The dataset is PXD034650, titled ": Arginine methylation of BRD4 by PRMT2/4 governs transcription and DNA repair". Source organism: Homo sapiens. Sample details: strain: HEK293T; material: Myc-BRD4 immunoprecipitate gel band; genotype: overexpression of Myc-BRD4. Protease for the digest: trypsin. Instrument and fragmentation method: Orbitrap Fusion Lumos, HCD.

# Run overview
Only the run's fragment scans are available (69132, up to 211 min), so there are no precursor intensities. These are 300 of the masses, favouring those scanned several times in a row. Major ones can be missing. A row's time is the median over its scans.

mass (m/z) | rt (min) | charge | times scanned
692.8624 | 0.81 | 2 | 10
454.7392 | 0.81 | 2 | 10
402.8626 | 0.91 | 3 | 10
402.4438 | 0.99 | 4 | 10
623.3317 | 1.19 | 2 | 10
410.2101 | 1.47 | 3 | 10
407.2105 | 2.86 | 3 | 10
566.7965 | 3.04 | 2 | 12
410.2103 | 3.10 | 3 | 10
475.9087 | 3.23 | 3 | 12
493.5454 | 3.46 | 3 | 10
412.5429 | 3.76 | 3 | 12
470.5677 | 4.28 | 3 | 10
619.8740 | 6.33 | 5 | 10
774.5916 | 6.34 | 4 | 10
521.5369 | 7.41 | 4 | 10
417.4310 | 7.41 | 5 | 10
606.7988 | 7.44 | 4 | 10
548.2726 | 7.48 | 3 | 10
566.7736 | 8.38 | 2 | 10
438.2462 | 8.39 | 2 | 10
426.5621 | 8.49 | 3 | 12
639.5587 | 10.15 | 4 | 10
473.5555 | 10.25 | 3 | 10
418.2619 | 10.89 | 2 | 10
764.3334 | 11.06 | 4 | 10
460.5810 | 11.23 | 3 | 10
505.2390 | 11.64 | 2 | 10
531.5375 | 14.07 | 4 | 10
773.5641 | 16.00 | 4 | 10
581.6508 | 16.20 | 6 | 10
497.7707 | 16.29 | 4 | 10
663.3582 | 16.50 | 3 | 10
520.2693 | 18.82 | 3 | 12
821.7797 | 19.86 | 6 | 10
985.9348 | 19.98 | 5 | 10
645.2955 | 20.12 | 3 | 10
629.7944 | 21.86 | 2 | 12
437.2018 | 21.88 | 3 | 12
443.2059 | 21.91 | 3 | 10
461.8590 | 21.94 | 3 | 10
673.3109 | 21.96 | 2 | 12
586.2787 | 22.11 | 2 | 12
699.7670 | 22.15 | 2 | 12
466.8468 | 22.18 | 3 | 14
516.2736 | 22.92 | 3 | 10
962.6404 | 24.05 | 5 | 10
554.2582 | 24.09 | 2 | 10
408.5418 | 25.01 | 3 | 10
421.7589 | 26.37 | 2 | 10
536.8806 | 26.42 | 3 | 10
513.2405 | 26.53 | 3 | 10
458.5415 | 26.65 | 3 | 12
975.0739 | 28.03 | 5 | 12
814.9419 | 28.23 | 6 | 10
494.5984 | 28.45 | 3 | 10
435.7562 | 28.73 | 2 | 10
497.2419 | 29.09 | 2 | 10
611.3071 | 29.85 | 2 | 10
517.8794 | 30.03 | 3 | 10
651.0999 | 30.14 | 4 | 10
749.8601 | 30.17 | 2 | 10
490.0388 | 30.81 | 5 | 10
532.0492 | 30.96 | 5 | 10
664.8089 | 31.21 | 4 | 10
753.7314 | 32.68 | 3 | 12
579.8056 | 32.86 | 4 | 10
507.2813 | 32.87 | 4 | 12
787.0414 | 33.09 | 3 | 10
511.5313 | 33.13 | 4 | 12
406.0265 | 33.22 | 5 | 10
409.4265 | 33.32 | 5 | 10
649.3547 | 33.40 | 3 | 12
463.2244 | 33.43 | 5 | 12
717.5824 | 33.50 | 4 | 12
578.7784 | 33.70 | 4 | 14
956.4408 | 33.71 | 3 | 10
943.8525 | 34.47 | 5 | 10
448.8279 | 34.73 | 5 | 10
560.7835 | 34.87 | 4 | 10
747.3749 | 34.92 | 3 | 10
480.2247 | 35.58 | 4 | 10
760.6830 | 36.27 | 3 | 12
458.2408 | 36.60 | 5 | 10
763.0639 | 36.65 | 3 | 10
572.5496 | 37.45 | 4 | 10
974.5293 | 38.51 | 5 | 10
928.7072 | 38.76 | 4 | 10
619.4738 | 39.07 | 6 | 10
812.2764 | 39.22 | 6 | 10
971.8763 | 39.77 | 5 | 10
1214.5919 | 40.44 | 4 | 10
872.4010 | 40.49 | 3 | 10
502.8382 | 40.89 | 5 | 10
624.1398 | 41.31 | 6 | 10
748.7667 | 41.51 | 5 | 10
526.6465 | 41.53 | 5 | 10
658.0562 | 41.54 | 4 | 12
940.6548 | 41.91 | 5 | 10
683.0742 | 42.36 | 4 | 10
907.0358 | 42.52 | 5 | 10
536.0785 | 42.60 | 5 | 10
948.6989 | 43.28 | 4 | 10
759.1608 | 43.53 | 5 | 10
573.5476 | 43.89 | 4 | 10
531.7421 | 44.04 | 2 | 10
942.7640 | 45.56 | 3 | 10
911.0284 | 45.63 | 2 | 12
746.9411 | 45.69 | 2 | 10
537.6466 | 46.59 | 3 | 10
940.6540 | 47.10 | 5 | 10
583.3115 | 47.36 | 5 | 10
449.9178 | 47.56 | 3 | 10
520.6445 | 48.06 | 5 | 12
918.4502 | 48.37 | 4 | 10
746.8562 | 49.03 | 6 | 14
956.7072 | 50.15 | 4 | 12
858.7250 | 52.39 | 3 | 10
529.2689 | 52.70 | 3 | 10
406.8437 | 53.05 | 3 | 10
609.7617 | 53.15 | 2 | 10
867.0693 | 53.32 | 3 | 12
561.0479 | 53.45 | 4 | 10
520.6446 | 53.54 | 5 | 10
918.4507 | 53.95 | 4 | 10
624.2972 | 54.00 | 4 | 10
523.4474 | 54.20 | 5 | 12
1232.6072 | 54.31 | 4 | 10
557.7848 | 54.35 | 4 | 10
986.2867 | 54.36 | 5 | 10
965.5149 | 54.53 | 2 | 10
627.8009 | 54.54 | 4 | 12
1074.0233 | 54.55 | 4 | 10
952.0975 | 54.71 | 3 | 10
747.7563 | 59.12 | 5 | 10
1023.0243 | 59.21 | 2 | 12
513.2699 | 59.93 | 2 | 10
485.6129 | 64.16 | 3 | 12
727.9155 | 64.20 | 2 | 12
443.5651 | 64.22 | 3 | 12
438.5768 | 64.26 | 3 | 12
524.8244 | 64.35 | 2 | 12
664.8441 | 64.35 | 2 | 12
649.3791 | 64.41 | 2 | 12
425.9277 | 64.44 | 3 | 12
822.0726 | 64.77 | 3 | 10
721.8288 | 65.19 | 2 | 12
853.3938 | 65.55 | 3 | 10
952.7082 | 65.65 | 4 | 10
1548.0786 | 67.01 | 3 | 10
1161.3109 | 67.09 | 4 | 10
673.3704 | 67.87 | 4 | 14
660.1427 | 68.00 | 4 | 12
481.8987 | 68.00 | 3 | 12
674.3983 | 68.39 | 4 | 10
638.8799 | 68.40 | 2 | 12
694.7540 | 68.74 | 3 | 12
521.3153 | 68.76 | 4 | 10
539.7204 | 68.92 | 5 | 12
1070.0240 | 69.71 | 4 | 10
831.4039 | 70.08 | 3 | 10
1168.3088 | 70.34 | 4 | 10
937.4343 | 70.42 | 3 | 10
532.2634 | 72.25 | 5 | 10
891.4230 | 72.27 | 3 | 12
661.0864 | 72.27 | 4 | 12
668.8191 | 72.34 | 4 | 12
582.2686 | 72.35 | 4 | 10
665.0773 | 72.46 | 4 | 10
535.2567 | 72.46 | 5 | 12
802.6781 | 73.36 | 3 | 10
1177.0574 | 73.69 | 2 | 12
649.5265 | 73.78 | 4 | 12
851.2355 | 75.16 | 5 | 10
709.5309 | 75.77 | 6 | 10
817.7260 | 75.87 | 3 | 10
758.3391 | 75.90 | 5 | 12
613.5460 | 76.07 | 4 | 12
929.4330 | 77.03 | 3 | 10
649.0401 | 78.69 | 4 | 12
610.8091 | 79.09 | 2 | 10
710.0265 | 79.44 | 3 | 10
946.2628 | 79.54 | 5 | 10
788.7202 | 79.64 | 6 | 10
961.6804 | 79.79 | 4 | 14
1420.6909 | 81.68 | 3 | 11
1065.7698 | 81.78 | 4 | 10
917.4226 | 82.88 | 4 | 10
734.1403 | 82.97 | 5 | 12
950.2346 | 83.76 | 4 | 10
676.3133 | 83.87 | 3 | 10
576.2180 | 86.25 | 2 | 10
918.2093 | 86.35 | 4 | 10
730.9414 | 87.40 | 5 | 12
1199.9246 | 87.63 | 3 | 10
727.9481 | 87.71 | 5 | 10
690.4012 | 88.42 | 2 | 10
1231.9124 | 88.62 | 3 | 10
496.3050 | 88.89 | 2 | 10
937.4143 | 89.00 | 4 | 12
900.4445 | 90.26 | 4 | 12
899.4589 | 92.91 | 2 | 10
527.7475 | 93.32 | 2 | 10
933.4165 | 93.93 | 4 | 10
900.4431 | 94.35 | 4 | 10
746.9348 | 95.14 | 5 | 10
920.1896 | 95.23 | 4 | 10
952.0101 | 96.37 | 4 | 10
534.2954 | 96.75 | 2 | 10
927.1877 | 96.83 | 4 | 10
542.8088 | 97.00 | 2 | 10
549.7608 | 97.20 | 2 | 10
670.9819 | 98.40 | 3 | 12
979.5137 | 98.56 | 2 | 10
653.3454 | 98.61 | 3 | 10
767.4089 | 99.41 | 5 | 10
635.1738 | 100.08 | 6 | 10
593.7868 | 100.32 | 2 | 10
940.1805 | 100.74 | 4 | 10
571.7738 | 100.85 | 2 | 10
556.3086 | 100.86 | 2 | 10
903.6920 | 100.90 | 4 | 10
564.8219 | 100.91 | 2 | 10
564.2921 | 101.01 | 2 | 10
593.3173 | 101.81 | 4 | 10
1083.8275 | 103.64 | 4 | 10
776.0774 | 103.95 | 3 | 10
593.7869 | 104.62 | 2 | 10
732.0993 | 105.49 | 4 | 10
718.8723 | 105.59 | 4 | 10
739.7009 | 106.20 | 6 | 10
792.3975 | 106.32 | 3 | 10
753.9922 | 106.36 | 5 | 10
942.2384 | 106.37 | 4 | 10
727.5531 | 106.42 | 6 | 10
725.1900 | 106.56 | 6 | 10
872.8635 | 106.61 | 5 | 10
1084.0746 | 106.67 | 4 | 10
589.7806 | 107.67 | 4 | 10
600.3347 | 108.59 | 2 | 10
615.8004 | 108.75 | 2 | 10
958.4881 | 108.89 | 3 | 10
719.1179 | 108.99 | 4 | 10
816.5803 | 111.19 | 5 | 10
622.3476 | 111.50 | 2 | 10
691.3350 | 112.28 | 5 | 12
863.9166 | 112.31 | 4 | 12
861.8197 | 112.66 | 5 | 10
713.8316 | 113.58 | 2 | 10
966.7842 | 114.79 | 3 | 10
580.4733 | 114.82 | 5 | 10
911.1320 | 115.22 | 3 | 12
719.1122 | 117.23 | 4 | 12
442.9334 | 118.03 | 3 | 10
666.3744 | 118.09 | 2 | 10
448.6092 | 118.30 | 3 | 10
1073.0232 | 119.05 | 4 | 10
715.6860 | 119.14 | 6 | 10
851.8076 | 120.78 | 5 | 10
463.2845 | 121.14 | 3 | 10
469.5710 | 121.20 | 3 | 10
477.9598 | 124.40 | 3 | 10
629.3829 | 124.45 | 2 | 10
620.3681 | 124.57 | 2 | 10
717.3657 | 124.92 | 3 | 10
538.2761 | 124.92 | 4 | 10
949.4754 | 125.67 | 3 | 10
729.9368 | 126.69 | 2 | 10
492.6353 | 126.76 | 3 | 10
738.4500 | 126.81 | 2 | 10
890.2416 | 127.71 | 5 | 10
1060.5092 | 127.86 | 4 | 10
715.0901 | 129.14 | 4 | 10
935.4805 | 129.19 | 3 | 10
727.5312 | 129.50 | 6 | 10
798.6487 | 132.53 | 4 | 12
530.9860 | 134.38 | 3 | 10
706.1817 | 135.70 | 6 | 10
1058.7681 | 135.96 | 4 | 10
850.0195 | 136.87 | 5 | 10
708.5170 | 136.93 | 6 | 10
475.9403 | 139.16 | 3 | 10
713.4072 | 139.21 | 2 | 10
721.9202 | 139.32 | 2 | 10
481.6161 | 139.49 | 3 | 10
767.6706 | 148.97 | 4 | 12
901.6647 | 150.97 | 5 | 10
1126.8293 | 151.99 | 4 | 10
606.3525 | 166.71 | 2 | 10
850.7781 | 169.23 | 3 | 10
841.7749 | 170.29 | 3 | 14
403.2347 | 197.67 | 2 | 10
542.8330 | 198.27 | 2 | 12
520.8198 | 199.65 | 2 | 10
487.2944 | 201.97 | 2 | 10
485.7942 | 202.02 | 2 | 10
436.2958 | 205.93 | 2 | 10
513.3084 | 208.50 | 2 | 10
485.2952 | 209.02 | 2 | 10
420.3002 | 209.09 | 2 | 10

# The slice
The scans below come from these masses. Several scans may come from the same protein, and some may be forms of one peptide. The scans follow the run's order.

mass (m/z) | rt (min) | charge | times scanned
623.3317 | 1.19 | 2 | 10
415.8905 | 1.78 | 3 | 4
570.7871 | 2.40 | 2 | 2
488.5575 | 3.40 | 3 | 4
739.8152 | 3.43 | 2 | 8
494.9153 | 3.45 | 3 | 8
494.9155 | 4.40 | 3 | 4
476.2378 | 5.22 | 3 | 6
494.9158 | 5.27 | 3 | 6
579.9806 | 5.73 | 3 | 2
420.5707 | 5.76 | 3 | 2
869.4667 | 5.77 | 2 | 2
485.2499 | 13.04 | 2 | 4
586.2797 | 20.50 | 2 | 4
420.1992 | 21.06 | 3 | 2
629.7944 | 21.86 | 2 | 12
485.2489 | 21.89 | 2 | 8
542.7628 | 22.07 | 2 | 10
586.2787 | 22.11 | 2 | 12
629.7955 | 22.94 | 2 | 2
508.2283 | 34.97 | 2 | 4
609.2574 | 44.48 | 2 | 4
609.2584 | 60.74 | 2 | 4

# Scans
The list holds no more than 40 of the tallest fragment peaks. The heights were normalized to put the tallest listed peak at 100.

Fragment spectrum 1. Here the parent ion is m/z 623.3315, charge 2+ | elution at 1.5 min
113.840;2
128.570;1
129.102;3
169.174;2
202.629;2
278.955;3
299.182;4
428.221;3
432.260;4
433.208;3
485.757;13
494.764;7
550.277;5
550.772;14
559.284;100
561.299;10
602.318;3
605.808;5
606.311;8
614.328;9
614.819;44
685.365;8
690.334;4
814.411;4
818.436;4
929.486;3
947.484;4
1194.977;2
Peaks accounted for:
- 614.819: precursor-NH3++
- 485.757: b8++
- 561.299: y4+
- 614.328: precursor-H2O++
- 685.365: b6+
- 550.277: b9++
- 818.436: y6+
- 299.182: b3+
- 814.411: b7+
- 690.334: y5+
- 432.260: y3+
- 947.484: y7+
- 428.221: b4+
- 129.102: y1-H2O+
- 929.486: y7-H2O+
Suggested sequence: AAREKEEREK
Estimated confidence: 99%

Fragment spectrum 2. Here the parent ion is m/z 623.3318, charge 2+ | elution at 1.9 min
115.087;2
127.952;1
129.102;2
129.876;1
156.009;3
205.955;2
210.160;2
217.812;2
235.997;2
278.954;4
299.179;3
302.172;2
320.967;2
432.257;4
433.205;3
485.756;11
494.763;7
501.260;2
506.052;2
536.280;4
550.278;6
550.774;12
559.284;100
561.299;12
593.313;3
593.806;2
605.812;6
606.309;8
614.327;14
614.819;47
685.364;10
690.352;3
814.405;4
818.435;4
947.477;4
The same precursor as scan 1 and at about the same time. Recurring here: that scan's b6+, b7+, b8++, b9++, y3+, y4+, y6+ and y7+.
Peaks accounted for:
- 614.819: precursor-NH3++
- 614.327: precursor-H2O++
- 561.299: y4+
- 485.756: b8++
- 685.364: b6+
- 550.278: b9++
- 818.435: y6+
- 947.477: y7+
- 432.257: y3+
- 814.405: b7+
- 299.179: b3+
- 129.102: y1-H2O+
- 115.087: a2+
Suggested sequence: AAREKEEREK
Estimated confidence: 99%

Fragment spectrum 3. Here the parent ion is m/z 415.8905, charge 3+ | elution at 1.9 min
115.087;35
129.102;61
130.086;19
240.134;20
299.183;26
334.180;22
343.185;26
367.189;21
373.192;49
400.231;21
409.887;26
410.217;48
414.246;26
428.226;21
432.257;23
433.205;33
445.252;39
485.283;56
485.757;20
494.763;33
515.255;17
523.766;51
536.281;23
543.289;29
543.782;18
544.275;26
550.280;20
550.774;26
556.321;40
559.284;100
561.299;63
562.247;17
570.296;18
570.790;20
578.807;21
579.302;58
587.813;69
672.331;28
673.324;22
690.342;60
The same neutral mass as scan 2, in a different charge state and at about the same time. The peaks in common include scan 2's b3+, b8++, b9++, y3+ and y4+.
Peaks accounted for:
- 587.813: y9++
- 561.299: y4+
- 129.102: y1-H2O+
- 690.342: y5+
- 579.302: y9-NH3++
- 485.283: int. AREK
- 410.217: precursor-NH3+++
- 556.321: b5+
- 115.087: a2+
- 543.289: y4-H2O+
- 672.331: y5-H2O+
- 409.887: precursor-H2O+++
- 343.185: b6++
- 414.246: y3-H2O+
- 299.183: b3+
- 544.275: y4-NH3+
- 432.257: y3+
- 334.180: b6-H2O++
- 428.226: b4+
- 578.807: y9-H2O++
- 400.231: a4+
- 485.757: b8++
- 550.280: b9++
- 130.086: y1-NH3+
- 543.782: y8-NH3++
Suggested sequence: AAREKEEREK
Estimated confidence: 99%

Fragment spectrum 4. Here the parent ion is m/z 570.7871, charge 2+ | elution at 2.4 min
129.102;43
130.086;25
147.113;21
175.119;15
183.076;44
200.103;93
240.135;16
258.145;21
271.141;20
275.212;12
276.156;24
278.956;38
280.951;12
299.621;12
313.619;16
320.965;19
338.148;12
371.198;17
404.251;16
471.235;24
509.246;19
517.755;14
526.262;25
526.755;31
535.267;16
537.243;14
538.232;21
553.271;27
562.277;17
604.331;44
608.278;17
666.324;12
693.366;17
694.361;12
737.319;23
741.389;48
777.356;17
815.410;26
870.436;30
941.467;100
Peaks accounted for:
- 941.467: y8+
- 200.103: b2+
- 741.389: y6+
- 604.331: y5+
- 183.076: b2-NH3+
- 129.102: y1-H2O+
- 526.755: y9-NH3++
- 870.436: y7+
- 526.262: y9-H2O++
- 130.086: y1-NH3+
- 276.156: y2+
- 471.235: y8++
- 737.319: b7+
- 258.145: y2-H2O+
- 147.113: y1+
- 271.141: b3+
- 509.246: a5+
- 371.198: y6++
- 608.278: b6+
- 562.277: precursor-NH3++
- 404.251: y3+
- 535.267: y9++
- 537.243: b5+
- 338.148: int. AEH
Suggested sequence: AQAEHAEKEK
Estimated confidence: 99%

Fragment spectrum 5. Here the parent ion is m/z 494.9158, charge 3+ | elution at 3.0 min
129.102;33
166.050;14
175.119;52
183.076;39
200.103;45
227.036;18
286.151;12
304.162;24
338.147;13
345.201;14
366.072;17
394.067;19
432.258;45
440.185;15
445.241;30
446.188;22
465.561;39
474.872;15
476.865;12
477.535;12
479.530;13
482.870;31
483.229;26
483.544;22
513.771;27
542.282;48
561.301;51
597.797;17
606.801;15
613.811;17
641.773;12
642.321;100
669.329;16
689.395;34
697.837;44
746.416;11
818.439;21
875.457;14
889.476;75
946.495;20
Against scan 4, this peptide measures about 342.17 Da heavier. Shared peaks include that scan's b2+. Moved by the same mass, divided by the ion's charge: scan 4's y6++ to 542.282 (y8++ here), y8++ to 642.321 (y10++ here).
Peaks accounted for:
- 642.321: y10++
- 889.476: y7+
- 175.119: y1+
- 561.301: y4+
- 542.282: y8++
- 200.103: b2+
- 432.258: y3+
- 697.837: y11-NH3++
- 183.076: b2-NH3+
- 689.395: y5+
- 445.241: y7++
- 304.162: y2+
- 818.439: y6+
- 597.797: y9-H2O++
- 606.801: y9++
- 345.201: y5++
- 286.151: y2-H2O+
Suggested sequence: AQAEH(+57.02)AEKEKER
Estimated confidence: 50%
Competing matches: AQAE(+57.02)HAEKEKER [20%]; something else [30%]

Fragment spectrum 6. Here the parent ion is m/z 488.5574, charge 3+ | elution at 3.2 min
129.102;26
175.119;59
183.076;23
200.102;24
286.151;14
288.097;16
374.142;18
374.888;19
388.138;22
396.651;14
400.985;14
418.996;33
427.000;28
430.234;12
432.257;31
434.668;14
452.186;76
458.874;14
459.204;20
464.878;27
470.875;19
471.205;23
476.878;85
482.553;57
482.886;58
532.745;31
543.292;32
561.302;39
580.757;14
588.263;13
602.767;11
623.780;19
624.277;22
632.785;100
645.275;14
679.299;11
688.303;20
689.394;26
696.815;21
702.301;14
Relative to scan 4, this peptide measures about 323.09 Da heavier. Recurring here: scan 4's b2+. Moved by the same mass, divided by the ion's charge: that scan's y6++ to 532.745 (y8++ here), y8++ to 632.785 (y10++ here), y9++ to 696.815 (y11++ here).
Peaks accounted for:
- 632.785: y10++
- 452.186: b8++
- 175.119: y1+
- 482.886: precursor-NH3+++
- 482.553: precursor-H2O+++
- 561.302: y4+
- 543.292: y4-H2O+
- 432.257: y3+
- 532.745: y8++
- 464.878: y11+++
- 689.394: y5+
- 200.102: b2+
- 183.076: b2-NH3+
- 388.138: b7++
- 624.277: y10-H2O++ iso1
- 696.815: y11++
- 688.303: y11-NH3++
- 623.780: y10-H2O++
- 580.757: b10++
- 286.151: y2-H2O+
- 645.275: b11++
- 588.263: y9-H2O++
Suggested sequence: AQAEHAEKEKER plus a calcium ion in place of two protons (+37.947 Da), site not determined
Estimated confidence: 90%

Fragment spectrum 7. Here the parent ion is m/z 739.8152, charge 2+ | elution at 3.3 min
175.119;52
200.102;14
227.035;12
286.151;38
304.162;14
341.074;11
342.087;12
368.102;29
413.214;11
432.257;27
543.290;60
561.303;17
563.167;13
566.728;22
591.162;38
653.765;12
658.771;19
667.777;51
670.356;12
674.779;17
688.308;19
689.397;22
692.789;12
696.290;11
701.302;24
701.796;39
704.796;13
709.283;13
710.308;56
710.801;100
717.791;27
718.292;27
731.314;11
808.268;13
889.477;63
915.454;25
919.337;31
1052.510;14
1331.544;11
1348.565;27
Against scan 6, the neutral mass is about 14.97 Da heavier. The peaks in common include scan 6's b2+, y1+, y3+, y4+ and y5+.
Peaks accounted for:
- 889.477: y7+
- 543.290: y4-H2O+
- 175.119: y1+
- 286.151: y2-H2O+
- 432.257: y3+
- 689.397: y5+
- 561.303: y4+
- 200.102: b2+
- 304.162: y2+
Suggested sequence: AQAEHAEKEKER and an iron(III) ion in place of three protons (+52.911 Da), position not fixed by the fragments
Estimated confidence: 90%

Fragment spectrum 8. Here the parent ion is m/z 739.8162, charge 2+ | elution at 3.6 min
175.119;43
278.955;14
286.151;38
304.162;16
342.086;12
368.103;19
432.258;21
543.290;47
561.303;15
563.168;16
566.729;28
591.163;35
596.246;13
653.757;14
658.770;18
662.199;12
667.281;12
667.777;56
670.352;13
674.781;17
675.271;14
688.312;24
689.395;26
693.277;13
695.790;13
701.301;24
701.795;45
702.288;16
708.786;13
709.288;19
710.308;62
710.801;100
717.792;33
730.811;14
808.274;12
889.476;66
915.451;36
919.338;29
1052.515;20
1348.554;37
The same precursor as scan 7 and at about the same time. Shared peaks include that scan's y1+, y2+, y3+, y4+, y5+ and y7+.
Peaks accounted for:
- 889.476: y7+
- 543.290: y4-H2O+
- 175.119: y1+
- 286.151: y2-H2O+
- 689.395: y5+
- 432.258: y3+
- 304.162: y2+
- 561.303: y4+
- 730.811: precursor-H2O++
- 695.790: y11-NH3++
Suggested sequence: AQAEHAEKEKER plus an iron(III) ion in place of three protons (+52.911 Da), site not determined
Estimated confidence: 90%

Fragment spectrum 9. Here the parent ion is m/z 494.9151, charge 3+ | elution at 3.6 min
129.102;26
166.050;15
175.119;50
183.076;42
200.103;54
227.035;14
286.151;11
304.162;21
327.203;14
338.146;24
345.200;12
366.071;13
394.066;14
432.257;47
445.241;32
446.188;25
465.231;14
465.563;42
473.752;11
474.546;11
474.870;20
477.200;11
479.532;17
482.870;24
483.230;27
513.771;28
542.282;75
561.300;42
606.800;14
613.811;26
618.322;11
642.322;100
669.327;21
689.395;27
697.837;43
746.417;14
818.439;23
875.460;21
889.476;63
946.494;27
Peaks accounted for:
- 642.322: y10++
- 542.282: y8++
- 889.476: y7+
- 200.103: b2+
- 175.119: y1+
- 432.257: y3+
- 697.837: y11-NH3++
- 561.300: y4+
- 183.076: b2-NH3+
- 445.241: y7++
- 689.395: y5+
- 818.439: y6+
- 304.162: y2+
- 606.800: y9++
- 345.200: y5++
- 286.151: y2-H2O+
Suggested sequence: AQAEH(+57.02)AEKEKER
Estimated confidence: 40%
Competing matches: AQAE(+57.02)HAEKEKER [20%]; AQAEHAE(+57.02)KEKER [10%]; something else [30%]

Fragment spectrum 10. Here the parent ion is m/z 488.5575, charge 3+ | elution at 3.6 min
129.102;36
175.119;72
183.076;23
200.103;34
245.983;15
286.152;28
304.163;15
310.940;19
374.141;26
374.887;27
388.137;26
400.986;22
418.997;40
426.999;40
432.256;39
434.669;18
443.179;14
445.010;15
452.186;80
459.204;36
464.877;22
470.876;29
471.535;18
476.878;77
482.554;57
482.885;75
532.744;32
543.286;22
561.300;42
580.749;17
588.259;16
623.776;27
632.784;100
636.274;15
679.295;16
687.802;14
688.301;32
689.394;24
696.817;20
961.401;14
The same precursor as scan 6 and at about the same time. The peaks in common include that scan's y1+, y3+, y4+, y5+, y8++, y10++, y11++ and y11+++.
Peaks accounted for:
- 632.784: y10++
- 452.186: b8++
- 482.885: precursor-NH3+++
- 175.119: y1+
- 482.554: precursor-H2O+++
- 561.300: y4+
- 432.256: y3+
- 200.103: b2+
- 532.744: y8++
- 688.301: y11-NH3++
- 286.152: y2-H2O+
- 623.776: y10-H2O++
- 388.137: b7++
- 689.394: y5+
- 183.076: b2-NH3+
- 543.286: y4-H2O+
- 464.877: y11+++
- 696.817: y11++
- 580.749: b10++
- 588.259: y9-H2O++
- 636.274: b11-H2O++
- 304.163: y2+
- 443.179: b8-H2O++
- 687.802: y11-H2O++
Suggested sequence: AQAEHAEKEKER + a calcium ion in place of two protons (+37.947 Da) (site open)
Estimated confidence: 90%

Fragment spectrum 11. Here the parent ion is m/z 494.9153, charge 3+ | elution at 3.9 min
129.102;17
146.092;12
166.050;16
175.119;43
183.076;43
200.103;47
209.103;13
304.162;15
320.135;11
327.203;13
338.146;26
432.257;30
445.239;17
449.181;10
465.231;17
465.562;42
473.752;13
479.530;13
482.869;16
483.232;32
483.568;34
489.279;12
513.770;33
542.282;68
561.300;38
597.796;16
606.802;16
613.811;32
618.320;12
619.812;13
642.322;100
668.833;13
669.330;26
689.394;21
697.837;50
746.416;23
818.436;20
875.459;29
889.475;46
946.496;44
Peaks accounted for:
- 642.322: y10++
- 542.282: y8++
- 697.837: y11-NH3++
- 200.103: b2+
- 946.496: y7+
- 183.076: b2-NH3+
- 175.119: y1+
- 561.300: y4+
- 432.257: y3+
- 875.459: y6+
- 338.146: int. AEH
- 746.416: y5+
- 597.796: y9-H2O++
- 606.802: y9++
- 304.162: y2+
- 209.103: int. HA
- 473.752: y7++
- 320.135: int. AEH-H2O
Suggested sequence: AQAEHAEK(+57.02)EKER
Estimated confidence: 20%
Competing matches: AQAEHAE(+57.02)KEKER [15%]; AQAEHAEKEK(+57.02)ER [15%]; AQAEH(+57.02)AEKEKER [10%]; something else [40%]

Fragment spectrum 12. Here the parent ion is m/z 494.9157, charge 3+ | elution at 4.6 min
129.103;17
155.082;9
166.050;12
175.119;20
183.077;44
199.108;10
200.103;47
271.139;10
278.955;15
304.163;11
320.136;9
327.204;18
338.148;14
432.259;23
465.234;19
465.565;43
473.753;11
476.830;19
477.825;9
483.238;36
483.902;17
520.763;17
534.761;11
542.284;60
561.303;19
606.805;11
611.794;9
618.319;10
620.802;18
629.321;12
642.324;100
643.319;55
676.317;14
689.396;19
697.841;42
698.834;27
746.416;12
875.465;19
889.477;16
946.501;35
Compared with scan 8, the neutral mass is about 4.11 Da heavier. Recurring here: scan 8's y1+, y2+, y3+, y4+ and y5+.
Peaks accounted for:
- 642.324: y10++
- 542.284: y8++
- 200.103: b2+
- 183.077: b2-NH3+
- 697.841: y11-NH3++
- 946.501: y7+
- 432.259: y3+
- 175.119: y1+
- 875.465: y6+
- 561.303: y4+
- 689.396: y5+
- 338.148: int. AEH
- 473.753: y7++
- 304.163: y2+
- 606.805: y9++
- 271.139: b3+
- 320.136: int. AEH-H2O
Suggested sequence: AQAEHAE(+57.02)KEKER
Estimated confidence: 55%
Competing matches: AQAEHAEK(+57.02)EKER [15%]; something else [30%]

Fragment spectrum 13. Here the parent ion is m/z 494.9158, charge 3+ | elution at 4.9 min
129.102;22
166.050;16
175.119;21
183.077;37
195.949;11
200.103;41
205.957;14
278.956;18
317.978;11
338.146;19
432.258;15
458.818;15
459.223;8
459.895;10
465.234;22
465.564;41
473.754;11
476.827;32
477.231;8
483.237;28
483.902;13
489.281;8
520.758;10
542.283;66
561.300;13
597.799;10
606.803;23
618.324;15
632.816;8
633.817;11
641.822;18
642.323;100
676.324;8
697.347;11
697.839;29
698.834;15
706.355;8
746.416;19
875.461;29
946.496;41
Peaks accounted for:
- 642.323: y10++
- 542.283: y8++
- 200.103: b2+
- 946.496: y7+
- 183.077: b2-NH3+
- 697.839: y11-NH3++
- 875.461: y6+
- 606.803: y9++
- 175.119: y1+
- 338.146: int. AEH
- 746.416: y5+
- 432.258: y3+
- 561.300: y4+
- 473.754: y7++
- 697.347: y11-H2O++
- 597.799: y9-H2O++
- 706.355: y11++
Suggested sequence: AQAEHAEK(+57.02)EKER
Estimated confidence: 25%
Competing matches: AQAEHAEKE(+57.02)KER [20%]; AQAEHAEKEK(+57.02)ER [15%]; AQAEHAEKEKE(+57.02)R [10%]; something else [30%]

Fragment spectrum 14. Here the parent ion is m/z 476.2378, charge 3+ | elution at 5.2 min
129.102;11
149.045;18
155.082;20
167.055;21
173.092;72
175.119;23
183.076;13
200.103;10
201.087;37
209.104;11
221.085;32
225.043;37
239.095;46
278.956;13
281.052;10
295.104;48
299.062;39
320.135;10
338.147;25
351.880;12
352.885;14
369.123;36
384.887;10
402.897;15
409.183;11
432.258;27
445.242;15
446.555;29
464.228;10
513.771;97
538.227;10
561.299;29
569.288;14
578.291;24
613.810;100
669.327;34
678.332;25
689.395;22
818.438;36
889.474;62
Relative to scan 6, the neutral mass is about 36.96 Da lighter. Recurring here: that scan's y1+, y3+, y4+ and y5+. Moved by the same mass, divided by the ion's charge: that scan's y11++ to 678.332.
Peaks accounted for:
- 613.810: y10++
- 513.771: y8++
- 173.092: a2+
- 889.474: y7+
- 201.087: b2+
- 818.438: y6+
- 669.327: y11-H2O++
- 561.299: y4+
- 432.258: y3+
- 338.147: int. AEH
- 678.332: y11++
- 578.291: y9++
- 175.119: y1+
- 689.395: y5+
- 445.242: y7++
- 569.288: y9-H2O++
- 183.076: b2-H2O+
- 409.183: int. AEHA
- 209.104: int. HA
- 538.227: b5+
- 320.135: int. AEH-H2O
Suggested sequence: AQ(+0.98)AEHAEKEKER
Estimated confidence: 99%

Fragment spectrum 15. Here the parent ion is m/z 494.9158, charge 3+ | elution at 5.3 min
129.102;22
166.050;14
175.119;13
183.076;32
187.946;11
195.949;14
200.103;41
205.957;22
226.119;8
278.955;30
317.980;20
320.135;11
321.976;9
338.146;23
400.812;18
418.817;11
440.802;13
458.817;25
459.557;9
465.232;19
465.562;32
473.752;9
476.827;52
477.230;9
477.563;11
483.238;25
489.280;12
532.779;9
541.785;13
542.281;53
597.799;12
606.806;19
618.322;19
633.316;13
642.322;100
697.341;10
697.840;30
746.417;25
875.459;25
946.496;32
Peaks accounted for:
- 642.322: y10++
- 542.281: y8++
- 200.103: b2+
- 183.076: b2-NH3+
- 946.496: y7+
- 697.840: y11-NH3++
- 746.417: y5+
- 875.459: y6+
- 338.146: int. AEH
- 618.322: y4+
- 606.806: y9++
- 175.119: y1+
- 633.316: y10-H2O++
- 597.799: y9-H2O++
- 489.280: y3+
- 320.135: int. AEH-H2O
- 697.341: y11-H2O++
- 473.752: y7++
Suggested sequence: AQAEHAEKEK(+57.02)ER
Estimated confidence: 40%
Competing matches: AQAEHAEKEKE(+57.02)R [30%]; something else [30%]

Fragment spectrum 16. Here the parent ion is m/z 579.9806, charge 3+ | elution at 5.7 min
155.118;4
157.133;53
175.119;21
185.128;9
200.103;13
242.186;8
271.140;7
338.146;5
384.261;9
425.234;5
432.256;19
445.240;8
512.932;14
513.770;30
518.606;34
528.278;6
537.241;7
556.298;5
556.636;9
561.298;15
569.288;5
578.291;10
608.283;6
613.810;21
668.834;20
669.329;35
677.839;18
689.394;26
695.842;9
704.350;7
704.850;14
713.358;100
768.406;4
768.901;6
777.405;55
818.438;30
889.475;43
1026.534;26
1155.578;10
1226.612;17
Against scan 8, the neutral mass is about 259.30 Da heavier. Shared peaks include that scan's y1+, y3+, y4+, y5+ and y7+.
Peaks accounted for:
- 713.358: y12++
- 777.405: y13++
- 157.133: a2+
- 889.475: y7+
- 669.329: y11-NH3++
- 518.606: y13+++
- 513.770: y8++
- 818.438: y6+
- 689.394: y5+
- 1026.534: y8+
- 613.810: y10++
- 175.119: y1+
- 668.834: y11-H2O++
- 432.256: y3+
- 677.839: y11++
- 1226.612: y10+
- 561.298: y4+
- 704.850: y12-NH3++
- 200.103: int. AQ
- 1155.578: y9+
- 578.291: y9++
- 384.261: b4+
- 556.636: y14+++ iso1
- 185.128: b2+
- 242.186: int. LK
- 445.240: y7++
- 271.140: int. AQA
- 704.350: y12-H2O++
- 768.901: y13-H2O++ iso1
- 556.298: y14+++
- 569.288: y9-H2O++
- 425.234: b8++
- 338.146: int. AEH
- 768.406: y13-H2O++
Suggested sequence: ALKAQAEHAEKEKER
Estimated confidence: 99%

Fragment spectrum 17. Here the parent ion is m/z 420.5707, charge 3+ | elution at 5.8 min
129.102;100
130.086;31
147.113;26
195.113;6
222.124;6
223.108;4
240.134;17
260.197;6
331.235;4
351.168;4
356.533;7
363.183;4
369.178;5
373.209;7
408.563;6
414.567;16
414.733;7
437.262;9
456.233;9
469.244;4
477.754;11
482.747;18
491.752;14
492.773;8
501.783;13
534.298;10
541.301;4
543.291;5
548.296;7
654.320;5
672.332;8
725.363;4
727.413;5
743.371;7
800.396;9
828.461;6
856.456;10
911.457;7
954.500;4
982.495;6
Peaks accounted for:
- 129.102: y1-H2O+
- 130.086: y1-NH3+
- 147.113: y1+
- 240.134: b2-H2O+
- 414.567: precursor-H2O+++
- 491.752: b8-H2O++
- 501.783: y8++
- 456.233: b7-H2O++
- 437.262: y7++
- 672.332: b5+
- 492.773: y8-H2O++
- 548.296: b9-H2O++
- 911.457: b7-H2O+
- 982.495: b8-H2O+
- 260.197: y2+
- 654.320: b5-H2O+
- 369.178: b3-H2O+
- 543.291: int. KEER
- 331.235: y3+
Suggested sequence: EKEEREKALK
Estimated confidence: 99%

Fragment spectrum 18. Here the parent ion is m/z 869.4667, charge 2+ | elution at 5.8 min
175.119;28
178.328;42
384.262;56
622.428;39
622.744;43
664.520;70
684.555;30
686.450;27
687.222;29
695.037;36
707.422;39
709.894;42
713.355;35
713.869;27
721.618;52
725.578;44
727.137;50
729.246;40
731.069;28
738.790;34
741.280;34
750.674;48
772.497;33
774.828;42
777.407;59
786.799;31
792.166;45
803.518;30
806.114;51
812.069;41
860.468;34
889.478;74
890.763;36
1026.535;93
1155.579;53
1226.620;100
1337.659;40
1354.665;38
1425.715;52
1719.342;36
Same neutral mass as scan 16, at another charge and at about the same time. Shared peaks include scan 16's b4+, y1+, y7+, y8+, y9+, y10+, y12++ and y13++.
Peaks accounted for:
- 1226.620: y10+
- 1026.535: y8+
- 889.478: y7+
- 777.407: y13++
- 384.262: b4+
- 1155.579: y9+
- 1425.715: y12+
- 1337.659: y11-NH3+
- 1354.665: y11+
- 713.355: y12++
- 860.468: precursor-H2O++
- 175.119: y1+
Suggested sequence: ALKAQAEHAEKEKER
Estimated confidence: 99%

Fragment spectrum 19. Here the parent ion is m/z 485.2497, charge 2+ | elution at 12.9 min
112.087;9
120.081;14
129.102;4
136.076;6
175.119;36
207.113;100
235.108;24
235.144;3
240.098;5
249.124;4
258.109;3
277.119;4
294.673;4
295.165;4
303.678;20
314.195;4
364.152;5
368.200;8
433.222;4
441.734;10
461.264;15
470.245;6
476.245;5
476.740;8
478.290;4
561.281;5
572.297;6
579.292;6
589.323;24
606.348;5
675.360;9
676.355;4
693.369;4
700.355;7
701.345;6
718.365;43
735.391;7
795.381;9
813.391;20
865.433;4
Peaks accounted for:
- 207.113: a2+
- 718.365: y5-NH3+
- 175.119: y1+
- 589.323: y4-NH3+
- 235.108: b2+
- 303.678: y4++
- 461.264: y3-NH3+
- 120.081: immonium F
- 441.734: y6++
- 795.381: b6+
- 112.087: immonium R-NH3
- 476.740: precursor-NH3++
- 368.200: y5++
- 735.391: y5+
- 476.245: precursor-H2O++
- 364.152: b3+
- 606.348: y4+
- 561.281: int. EQFR
- 240.098: int. EQ-H2O
- 249.124: int. FE-CO
- 314.195: y2-NH3+
- 865.433: y6-NH3+
- 433.222: y6-NH3++
- 295.165: y4-NH3++
- 277.119: int. FE
- 478.290: y3+
- 258.109: int. EQ
Suggested sequence: SFEQFRR
Estimated confidence: 98%

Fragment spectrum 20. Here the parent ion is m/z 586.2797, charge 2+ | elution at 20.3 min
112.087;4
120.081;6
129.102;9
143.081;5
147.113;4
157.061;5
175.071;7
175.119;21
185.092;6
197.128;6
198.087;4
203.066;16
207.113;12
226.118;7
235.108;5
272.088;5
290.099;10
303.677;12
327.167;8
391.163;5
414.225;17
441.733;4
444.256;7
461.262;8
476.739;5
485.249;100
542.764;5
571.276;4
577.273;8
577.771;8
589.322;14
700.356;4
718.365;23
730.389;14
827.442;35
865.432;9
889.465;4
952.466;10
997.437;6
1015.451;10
Relative to scan 19, the neutral mass is about 202.06 Da heavier. The peaks in common include scan 19's y1+, y4++ and y6++. Moved by the same mass: that scan's b6+ to 997.437 (b8+ here).
Peaks accounted for:
- 485.249: y7++
- 718.365: y5-NH3+
- 175.119: y1+
- 203.066: b2+
- 589.322: y4-NH3+
- 207.113: int. SF-CO
- 303.677: y4++
- 290.099: b3+
- 952.466: y7-NH3+
- 865.432: y6-NH3+
- 577.771: precursor-NH3++
- 461.262: y3-NH3+
- 577.273: precursor-H2O++
- 175.071: a2+
- 997.437: b8+
- 120.081: immonium F
- 272.088: b3-H2O+
- 235.108: int. SF
- 542.764: y8++
- 476.739: y7-NH3++
- 112.087: immonium R-NH3
- 441.733: y6++
Suggested sequence: SDSFEQFRR
Estimated confidence: 99%

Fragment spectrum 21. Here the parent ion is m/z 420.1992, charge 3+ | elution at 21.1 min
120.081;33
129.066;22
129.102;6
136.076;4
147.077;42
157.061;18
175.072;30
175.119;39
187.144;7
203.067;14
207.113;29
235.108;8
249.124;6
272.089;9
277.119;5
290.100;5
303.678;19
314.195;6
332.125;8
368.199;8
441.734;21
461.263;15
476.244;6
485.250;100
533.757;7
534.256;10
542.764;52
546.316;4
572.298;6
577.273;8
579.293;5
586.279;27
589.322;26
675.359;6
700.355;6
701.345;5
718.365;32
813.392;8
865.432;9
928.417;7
Relative to scan 20, the neutral mass is about 87.03 Da heavier. The peaks in common include that scan's y1+, y4++, y6++, y7++ and y8++. Moved by the same mass: scan 20's b2+ to 290.100 (b3+ here).
Peaks accounted for:
- 485.250: y7++
- 542.764: y8++
- 147.077: a2+
- 175.119: y1+
- 120.081: immonium F
- 718.365: y5-NH3+
- 175.072: b2+
- 207.113: int. SF-CO
- 586.279: y9++
- 589.322: y4-NH3+
- 441.734: y6++
- 303.678: y4++
- 157.061: b2-H2O+
- 461.263: y3-NH3+
- 203.067: int. SD
- 534.256: y8-NH3++
- 865.432: y6-NH3+
- 272.089: b3-H2O+
- 368.199: y5++
- 235.108: int. SF
- 577.273: y9-H2O++
- 533.757: y8-H2O++
- 249.124: int. FE-CO
- 314.195: y2-NH3+
- 476.244: y7-H2O++
- 290.100: b3+
- 277.119: int. FE
Suggested sequence: SSDSFEQFRR
Estimated confidence: 99%

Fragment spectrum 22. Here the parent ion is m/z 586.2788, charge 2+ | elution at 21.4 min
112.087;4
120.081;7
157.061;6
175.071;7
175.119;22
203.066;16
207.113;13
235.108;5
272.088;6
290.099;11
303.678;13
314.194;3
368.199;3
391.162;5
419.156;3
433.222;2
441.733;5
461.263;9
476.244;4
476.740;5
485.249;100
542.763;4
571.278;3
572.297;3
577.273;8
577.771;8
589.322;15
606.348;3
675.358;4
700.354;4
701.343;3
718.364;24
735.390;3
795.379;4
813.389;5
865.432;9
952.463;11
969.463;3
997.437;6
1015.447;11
Same precursor as scan 20. Recurring here: scan 20's b2+, b3+, b8+, y1+, y4++, y6++, y7++ and y8++.
Peaks accounted for:
- 485.249: y7++
- 718.364: y5-NH3+
- 175.119: y1+
- 203.066: b2+
- 589.322: y4-NH3+
- 207.113: int. SF-CO
- 303.678: y4++
- 290.099: b3+
- 952.463: y7-NH3+
- 461.263: y3-NH3+
- 865.432: y6-NH3+
- 577.771: precursor-NH3++
- 577.273: precursor-H2O++
- 120.081: immonium F
- 175.071: a2+
- 997.437: b8+
- 272.088: b3-H2O+
- 235.108: int. SF
- 476.740: y7-NH3++
- 441.733: y6++
- 476.244: y7-H2O++
- 542.763: y8++
- 112.087: immonium R-NH3
- 419.156: b4-H2O+
- 314.194: y2-NH3+
- 735.390: y5+
- 606.348: y4+
- 368.199: y5++
- 433.222: y6-NH3++
Suggested sequence: SDSFEQFRR
Estimated confidence: 99%

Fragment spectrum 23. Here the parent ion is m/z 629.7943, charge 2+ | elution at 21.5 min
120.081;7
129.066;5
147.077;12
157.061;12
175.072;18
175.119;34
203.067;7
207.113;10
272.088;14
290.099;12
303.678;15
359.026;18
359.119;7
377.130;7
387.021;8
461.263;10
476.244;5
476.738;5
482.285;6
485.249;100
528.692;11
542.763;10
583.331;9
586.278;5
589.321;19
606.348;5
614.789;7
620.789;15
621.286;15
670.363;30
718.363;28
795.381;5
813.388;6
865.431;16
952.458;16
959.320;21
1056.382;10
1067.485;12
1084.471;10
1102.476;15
The same neutral mass as scan 21, at another charge and at about the same time. Recurring here: that scan's b2+, b3+, y1+, y7++, y8++ and y9++.
Peaks accounted for:
- 485.249: y7++
- 175.119: y1+
- 718.363: y5-NH3+
- 589.321: y4-NH3+
- 175.072: b2+
- 952.458: y7-NH3+
- 865.431: y6-NH3+
- 621.286: precursor-NH3++
- 620.789: precursor-H2O++
- 272.088: b3-H2O+
- 157.061: b2-H2O+
- 1067.485: y8-NH3+
- 147.077: a2+
- 290.099: b3+
- 461.263: y3-NH3+
- 542.763: y8++
- 1084.471: b9+
- 359.119: b4-H2O+
- 203.067: int. SD
- 377.130: b4+
- 120.081: immonium F
- 586.278: y9++
- 476.244: y7-H2O++
- 606.348: y4+
- 476.738: y7-NH3++
Suggested sequence: SSDSFEQFRR
Estimated confidence: 99%

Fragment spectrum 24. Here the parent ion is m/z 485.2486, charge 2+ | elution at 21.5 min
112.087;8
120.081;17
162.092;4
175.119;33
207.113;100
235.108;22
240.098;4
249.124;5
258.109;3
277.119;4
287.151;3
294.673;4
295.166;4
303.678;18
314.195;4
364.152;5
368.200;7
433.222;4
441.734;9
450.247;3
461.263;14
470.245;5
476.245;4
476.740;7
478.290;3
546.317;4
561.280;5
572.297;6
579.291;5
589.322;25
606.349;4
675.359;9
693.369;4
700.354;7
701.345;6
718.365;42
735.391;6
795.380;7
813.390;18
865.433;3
The same precursor as scan 19, but 9 min later. The peaks in common include that scan's b6+, y1+, y3+, y4+, y4++, y5+, y5++ and y6++.
Peaks accounted for:
- 207.113: a2+
- 718.365: y5-NH3+
- 175.119: y1+
- 589.322: y4-NH3+
- 235.108: b2+
- 303.678: y4++
- 120.081: immonium F
- 461.263: y3-NH3+
- 441.734: y6++
- 112.087: immonium R-NH3
- 368.200: y5++
- 476.740: precursor-NH3++
- 795.380: b6+
- 735.391: y5+
- 364.152: b3+
- 249.124: int. FE-CO
- 561.280: int. EQFR
- 314.195: y2-NH3+
- 433.222: y6-NH3++
- 295.166: y4-NH3++
- 240.098: int. EQ-H2O
- 476.245: precursor-H2O++
- 277.119: int. FE
- 606.349: y4+
- 478.290: y3+
- 258.109: int. EQ
- 865.433: y6-NH3+
Suggested sequence: SFEQFRR
Estimated confidence: 99%

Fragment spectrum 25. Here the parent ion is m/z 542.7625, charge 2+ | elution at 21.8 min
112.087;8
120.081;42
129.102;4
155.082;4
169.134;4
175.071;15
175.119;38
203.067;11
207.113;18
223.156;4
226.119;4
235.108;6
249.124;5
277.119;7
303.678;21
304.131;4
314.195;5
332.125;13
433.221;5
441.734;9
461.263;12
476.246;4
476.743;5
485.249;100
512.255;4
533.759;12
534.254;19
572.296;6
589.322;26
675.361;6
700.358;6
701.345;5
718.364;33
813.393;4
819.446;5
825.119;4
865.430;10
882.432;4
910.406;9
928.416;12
Compared with scan 22, the neutral mass is about 87.03 Da lighter. The peaks in common include scan 22's y1+, y4++, y6++ and y7++. Moved by the same mass: scan 22's b3+ to 203.067 (b2+ here), b8+ to 910.406 (b7+ here).
Peaks accounted for:
- 485.249: y7++
- 120.081: immonium F
- 175.119: y1+
- 718.364: y5-NH3+
- 589.322: y4-NH3+
- 303.678: y4++
- 534.254: precursor-NH3++
- 207.113: int. SF-CO
- 175.071: a2+
- 332.125: b3-H2O+
- 461.263: y3-NH3+
- 533.759: precursor-H2O++
- 203.067: b2+
- 865.430: y6-NH3+
- 441.734: y6++
- 910.406: b7+
- 112.087: immonium R-NH3
- 277.119: int. FE
- 235.108: int. SF
- 249.124: int. FE-CO
- 433.221: y6-NH3++
- 314.195: y2-NH3+
- 476.246: y7-H2O++
Suggested sequence: DSFEQFRR
Estimated confidence: 98%

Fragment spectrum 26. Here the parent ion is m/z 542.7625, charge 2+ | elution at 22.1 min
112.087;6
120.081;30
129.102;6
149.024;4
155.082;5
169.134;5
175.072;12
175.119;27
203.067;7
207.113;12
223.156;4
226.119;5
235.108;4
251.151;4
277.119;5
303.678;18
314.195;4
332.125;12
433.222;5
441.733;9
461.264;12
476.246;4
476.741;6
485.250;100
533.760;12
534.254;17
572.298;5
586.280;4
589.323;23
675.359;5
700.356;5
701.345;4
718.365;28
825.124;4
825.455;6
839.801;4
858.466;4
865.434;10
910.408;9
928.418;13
The same precursor as scan 25 and at about the same time. Recurring here: scan 25's b2+, b7+, y1+, y4++, y6++ and y7++.
Peaks accounted for:
- 485.250: y7++
- 120.081: immonium F
- 718.365: y5-NH3+
- 175.119: y1+
- 589.323: y4-NH3+
- 303.678: y4++
- 534.254: precursor-NH3++
- 175.072: a2+
- 207.113: int. SF-CO
- 332.125: b3-H2O+
- 533.760: precursor-H2O++
- 461.264: y3-NH3+
- 865.434: y6-NH3+
- 441.733: y6++
- 910.408: b7+
- 203.067: b2+
- 112.087: immonium R-NH3
- 476.741: y7-NH3++
- 277.119: int. FE
- 433.222: y6-NH3++
- 235.108: int. SF
- 314.195: y2-NH3+
- 476.246: y7-H2O++
Suggested sequence: DSFEQFRR
Estimated confidence: 98%

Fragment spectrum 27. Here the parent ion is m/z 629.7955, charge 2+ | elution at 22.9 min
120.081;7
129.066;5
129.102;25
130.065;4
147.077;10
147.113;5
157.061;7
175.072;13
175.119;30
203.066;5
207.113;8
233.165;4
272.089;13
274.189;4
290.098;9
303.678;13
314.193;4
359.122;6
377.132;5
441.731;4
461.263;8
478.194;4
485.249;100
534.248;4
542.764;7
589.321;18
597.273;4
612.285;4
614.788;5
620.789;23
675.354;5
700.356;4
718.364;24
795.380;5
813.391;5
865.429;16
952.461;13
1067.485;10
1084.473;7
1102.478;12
The same neutral mass as scan 21, in a different charge state, but 2 min later. Recurring here: scan 21's b2+, b3+, y1+, y6++, y7++ and y8++.
Peaks accounted for:
- 485.249: y7++
- 175.119: y1+
- 718.364: y5-NH3+
- 620.789: precursor-H2O++
- 589.321: y4-NH3+
- 865.429: y6-NH3+
- 952.461: y7-NH3+
- 175.072: b2+
- 272.089: b3-H2O+
- 1067.485: y8-NH3+
- 147.077: a2+
- 290.098: b3+
- 461.263: y3-NH3+
- 157.061: b2-H2O+
- 1084.473: b9+
- 542.764: y8++
- 120.081: immonium F
- 359.122: b4-H2O+
- 203.066: int. SD
- 377.132: b4+
- 314.193: y2-NH3+
- 534.248: y8-NH3++
- 441.731: y6++
Suggested sequence: SSDSFEQFRR
Estimated confidence: 85%
Competing matches: something else [15%]

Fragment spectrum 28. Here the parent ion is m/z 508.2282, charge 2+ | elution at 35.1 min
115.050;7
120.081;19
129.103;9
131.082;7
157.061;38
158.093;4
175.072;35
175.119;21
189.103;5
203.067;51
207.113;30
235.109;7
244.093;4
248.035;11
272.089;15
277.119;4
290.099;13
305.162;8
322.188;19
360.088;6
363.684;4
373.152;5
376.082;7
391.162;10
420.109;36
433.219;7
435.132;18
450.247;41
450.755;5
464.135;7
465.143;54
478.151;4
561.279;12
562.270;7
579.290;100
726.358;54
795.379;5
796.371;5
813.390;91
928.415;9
Compared with scan 22, this peptide measures about 156.10 Da lighter. Recurring here: scan 22's b2+, b3+ and y1+. Moved by the same mass, divided by the ion's charge: scan 22's y4+ to 450.247 (y3+ here), y5+ to 579.290 (y4+ here), y6++ to 363.684 (y5++ here).
Peaks accounted for:
- 579.290: y4+
- 813.390: y6+
- 726.358: y5+
- 203.067: b2+
- 450.247: y3+
- 175.072: a2+
- 207.113: int. SF-CO
- 175.119: y1+
- 120.081: immonium F
- 322.188: y2+
- 272.089: b3-H2O+
- 290.099: b3+
- 561.279: y4-H2O+
- 928.415: y7+
- 305.162: y2-NH3+
- 433.219: y3-NH3+
- 235.109: int. SF
- 795.379: y6-H2O+
- 796.371: y6-NH3+
- 277.119: int. FE
- 363.684: y5++
- 158.093: y1-NH3+
Suggested sequence: SDSFEQFR
Estimated confidence: 99%

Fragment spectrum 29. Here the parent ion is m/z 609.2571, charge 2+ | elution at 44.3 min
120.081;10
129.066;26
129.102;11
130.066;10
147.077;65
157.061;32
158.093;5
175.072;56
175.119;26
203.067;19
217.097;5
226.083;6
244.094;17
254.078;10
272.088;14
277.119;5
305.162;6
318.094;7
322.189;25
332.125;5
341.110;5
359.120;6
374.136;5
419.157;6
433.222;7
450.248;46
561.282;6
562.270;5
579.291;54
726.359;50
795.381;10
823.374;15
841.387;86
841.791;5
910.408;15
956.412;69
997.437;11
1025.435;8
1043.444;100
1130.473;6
Against scan 28, this peptide measures about 202.06 Da heavier. The peaks in common include that scan's y1+, y2+, y3+, y4+ and y5+. Shifted by that mass: that scan's y7+ to 1130.473 (y9+ here).
Peaks accounted for:
- 1043.444: y8+
- 841.387: y6+
- 956.412: y7+
- 147.077: a2+
- 175.072: b2+
- 579.291: y4+
- 726.359: y5+
- 450.248: y3+
- 157.061: b2-H2O+
- 175.119: y1+
- 322.189: y2+
- 203.067: int. SD
- 244.094: b3-H2O+
- 823.374: y6-H2O+
- 120.081: immonium F
- 1025.435: y8-H2O+
- 433.222: y3-NH3+
- 318.094: int. SDS(+27.99)
- 1130.473: y9+
- 305.162: y2-NH3+
- 359.120: b4-H2O+
- 561.282: y4-H2O+
- 158.093: y1-NH3+
- 277.119: int. FE
Suggested sequence: SSSDS(+27.99)FEQFR
Estimated confidence: 90%

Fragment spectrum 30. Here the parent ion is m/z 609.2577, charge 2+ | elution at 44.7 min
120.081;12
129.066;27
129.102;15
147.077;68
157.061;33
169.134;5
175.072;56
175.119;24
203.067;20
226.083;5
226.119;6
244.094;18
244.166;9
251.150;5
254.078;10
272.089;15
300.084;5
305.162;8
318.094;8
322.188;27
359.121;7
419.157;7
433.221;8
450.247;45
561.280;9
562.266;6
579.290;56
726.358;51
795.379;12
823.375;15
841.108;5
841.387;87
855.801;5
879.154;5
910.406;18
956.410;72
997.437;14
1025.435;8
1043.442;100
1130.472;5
Same precursor as scan 29 and at about the same time. The peaks in common include that scan's y2+, y3+, y4+, y5+, y6+, y7+, y8+ and y9+.
Peaks accounted for:
- 1043.442: y8+
- 841.387: y6+
- 956.410: y7+
- 147.077: a2+
- 579.290: y4+
- 175.072: b2+
- 726.358: y5+
- 450.247: y3+
- 157.061: b2-H2O+
- 322.188: y2+
- 175.119: y1+
- 203.067: int. SD
- 244.094: b3-H2O+
- 823.375: y6-H2O+
- 120.081: immonium F
- 561.280: y4-H2O+
- 1025.435: y8-H2O+
- 433.221: y3-NH3+
- 318.094: int. SDS(+27.99)
- 305.162: y2-NH3+
- 359.121: b4-H2O+
- 562.266: y4-NH3+
- 300.084: int. SDS(+27.99)-H2O
- 1130.472: y9+
Suggested sequence: SSSDS(+27.99)FEQFR
Estimated confidence: 90%

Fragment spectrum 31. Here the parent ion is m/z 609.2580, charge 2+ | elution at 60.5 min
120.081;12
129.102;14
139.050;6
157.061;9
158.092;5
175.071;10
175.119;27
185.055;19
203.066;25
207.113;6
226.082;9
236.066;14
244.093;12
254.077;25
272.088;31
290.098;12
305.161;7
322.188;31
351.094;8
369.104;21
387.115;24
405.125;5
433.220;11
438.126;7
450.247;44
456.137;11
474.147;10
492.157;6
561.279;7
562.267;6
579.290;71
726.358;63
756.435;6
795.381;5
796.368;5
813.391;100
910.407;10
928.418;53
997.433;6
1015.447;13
The same precursor as scan 30, but 16 min later. A modification may sit on another residue here, which would move the fragments between the two sites. Shared peaks include scan 30's y1+, y2+, y3+, y4+ and y5+.
Peaks accounted for:
- 813.391: y6+
- 579.290: y4+
- 726.358: y5+
- 928.418: y7+
- 450.247: y3+
- 322.188: y2+
- 272.088: b3-H2O+
- 175.119: y1+
- 203.066: b2+
- 387.115: b4-H2O+
- 185.055: b2-H2O+
- 1015.447: y8+
- 290.098: b3+
- 120.081: immonium F
- 433.220: y3-NH3+
- 910.407: y7-H2O+
- 474.147: b5-H2O+
- 175.071: a2+
- 305.161: y2-NH3+
- 561.279: y4-H2O+
- 492.157: b5+
- 997.433: y8-H2O+
- 562.267: y4-NH3+
- 405.125: b4+
- 158.092: y1-NH3+
- 795.381: y6-H2O+
- 796.368: y6-NH3+
Suggested sequence: (+27.99)-SSSDSFEQFR
Estimated confidence: 85%
Competing matches: something else [15%]

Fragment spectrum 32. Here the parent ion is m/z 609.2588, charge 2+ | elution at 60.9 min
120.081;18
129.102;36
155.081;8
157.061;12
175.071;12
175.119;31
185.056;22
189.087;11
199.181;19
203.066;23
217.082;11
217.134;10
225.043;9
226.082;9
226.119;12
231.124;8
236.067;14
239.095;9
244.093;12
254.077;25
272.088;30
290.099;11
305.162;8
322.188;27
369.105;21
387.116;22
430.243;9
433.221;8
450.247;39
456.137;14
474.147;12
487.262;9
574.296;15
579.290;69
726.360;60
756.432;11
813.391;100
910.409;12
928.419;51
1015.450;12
Same precursor as scan 31 and at about the same time. The peaks in common include that scan's y1+, y2+, y3+, y4+, y5+, y6+, y7+ and y8+.
Peaks accounted for:
- 813.391: y6+
- 579.290: y4+
- 726.360: y5+
- 928.419: y7+
- 450.247: y3+
- 175.119: y1+
- 272.088: b3-H2O+
- 322.188: y2+
- 203.066: b2+
- 185.056: b2-H2O+
- 387.116: b4-H2O+
- 120.081: immonium F
- 474.147: b5-H2O+
- 910.409: y7-H2O+
- 1015.450: y8+
- 175.071: a2+
- 290.099: b3+
- 305.162: y2-NH3+
- 433.221: y3-NH3+
Suggested sequence: (+27.99)-SSSDSFEQFR
Estimated confidence: 80%
Competing matches: something else [20%]

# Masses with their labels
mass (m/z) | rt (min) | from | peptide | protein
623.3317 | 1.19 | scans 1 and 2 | AAREKEEREK | BRD4
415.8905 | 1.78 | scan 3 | AAREKEEREK | BRD4
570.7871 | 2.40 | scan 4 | AQAEHAEKEK | BRD4
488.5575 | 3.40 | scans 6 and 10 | AQAEHAEKEKER with a calcium ion in place of two protons (+37.947 Da); the site is not settled | BRD4
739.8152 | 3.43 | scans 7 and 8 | AQAEHAEKEKER + an iron(III) ion in place of three protons (+52.911 Da) (site open) | BRD4
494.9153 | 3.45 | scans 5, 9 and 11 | AQAEH(+57.02)AEKEKER (uncertain) | BRD4, if the peptide is right
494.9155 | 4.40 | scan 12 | AQAEHAE(+57.02)KEKER (uncertain) | BRD4, if the peptide is right
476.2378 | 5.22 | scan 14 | AQ(+0.98)AEHAEKEKER | BRD4
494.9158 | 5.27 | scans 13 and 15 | AQAEHAEKEK(+57.02)ER (only a guess) | BRD4, if the peptide is right
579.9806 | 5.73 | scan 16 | ALKAQAEHAEKEKER | BRD4
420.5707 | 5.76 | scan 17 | EKEEREKALK | BRD4
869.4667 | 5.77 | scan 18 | ALKAQAEHAEKEKER | BRD4
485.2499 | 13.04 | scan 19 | SFEQFRR | BRD4
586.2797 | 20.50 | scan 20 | SDSFEQFRR | BRD4
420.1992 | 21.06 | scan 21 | SSDSFEQFRR | BRD4
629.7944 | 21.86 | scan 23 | SSDSFEQFRR | BRD4
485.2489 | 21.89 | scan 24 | SFEQFRR | BRD4
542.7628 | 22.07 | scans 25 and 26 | DSFEQFRR | BRD4
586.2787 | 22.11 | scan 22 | SDSFEQFRR | BRD4
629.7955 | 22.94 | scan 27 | SSDSFEQFRR | BRD4
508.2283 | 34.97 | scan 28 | SDSFEQFR | BRD4
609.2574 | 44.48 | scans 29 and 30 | SSSDS(+27.99)FEQFR | BRD4
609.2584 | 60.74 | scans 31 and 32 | (+27.99)-SSSDSFEQFR | BRD4

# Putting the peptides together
- Scans 1, 2, 3, 4, 6, 7, 8, 10, 14, 16, 17, 18, 19, 20, 21, 22, 23, 24, 25, 26, 27, 28, 29, 30 and 31: 11 peptides of Bromodomain-containing protein 4 (BRD4, O60885). These scans cover residues 1219-1254 of its 1362 residues. Scans 5, 9, 11, 12, 13, 15 and 32 may belong here too.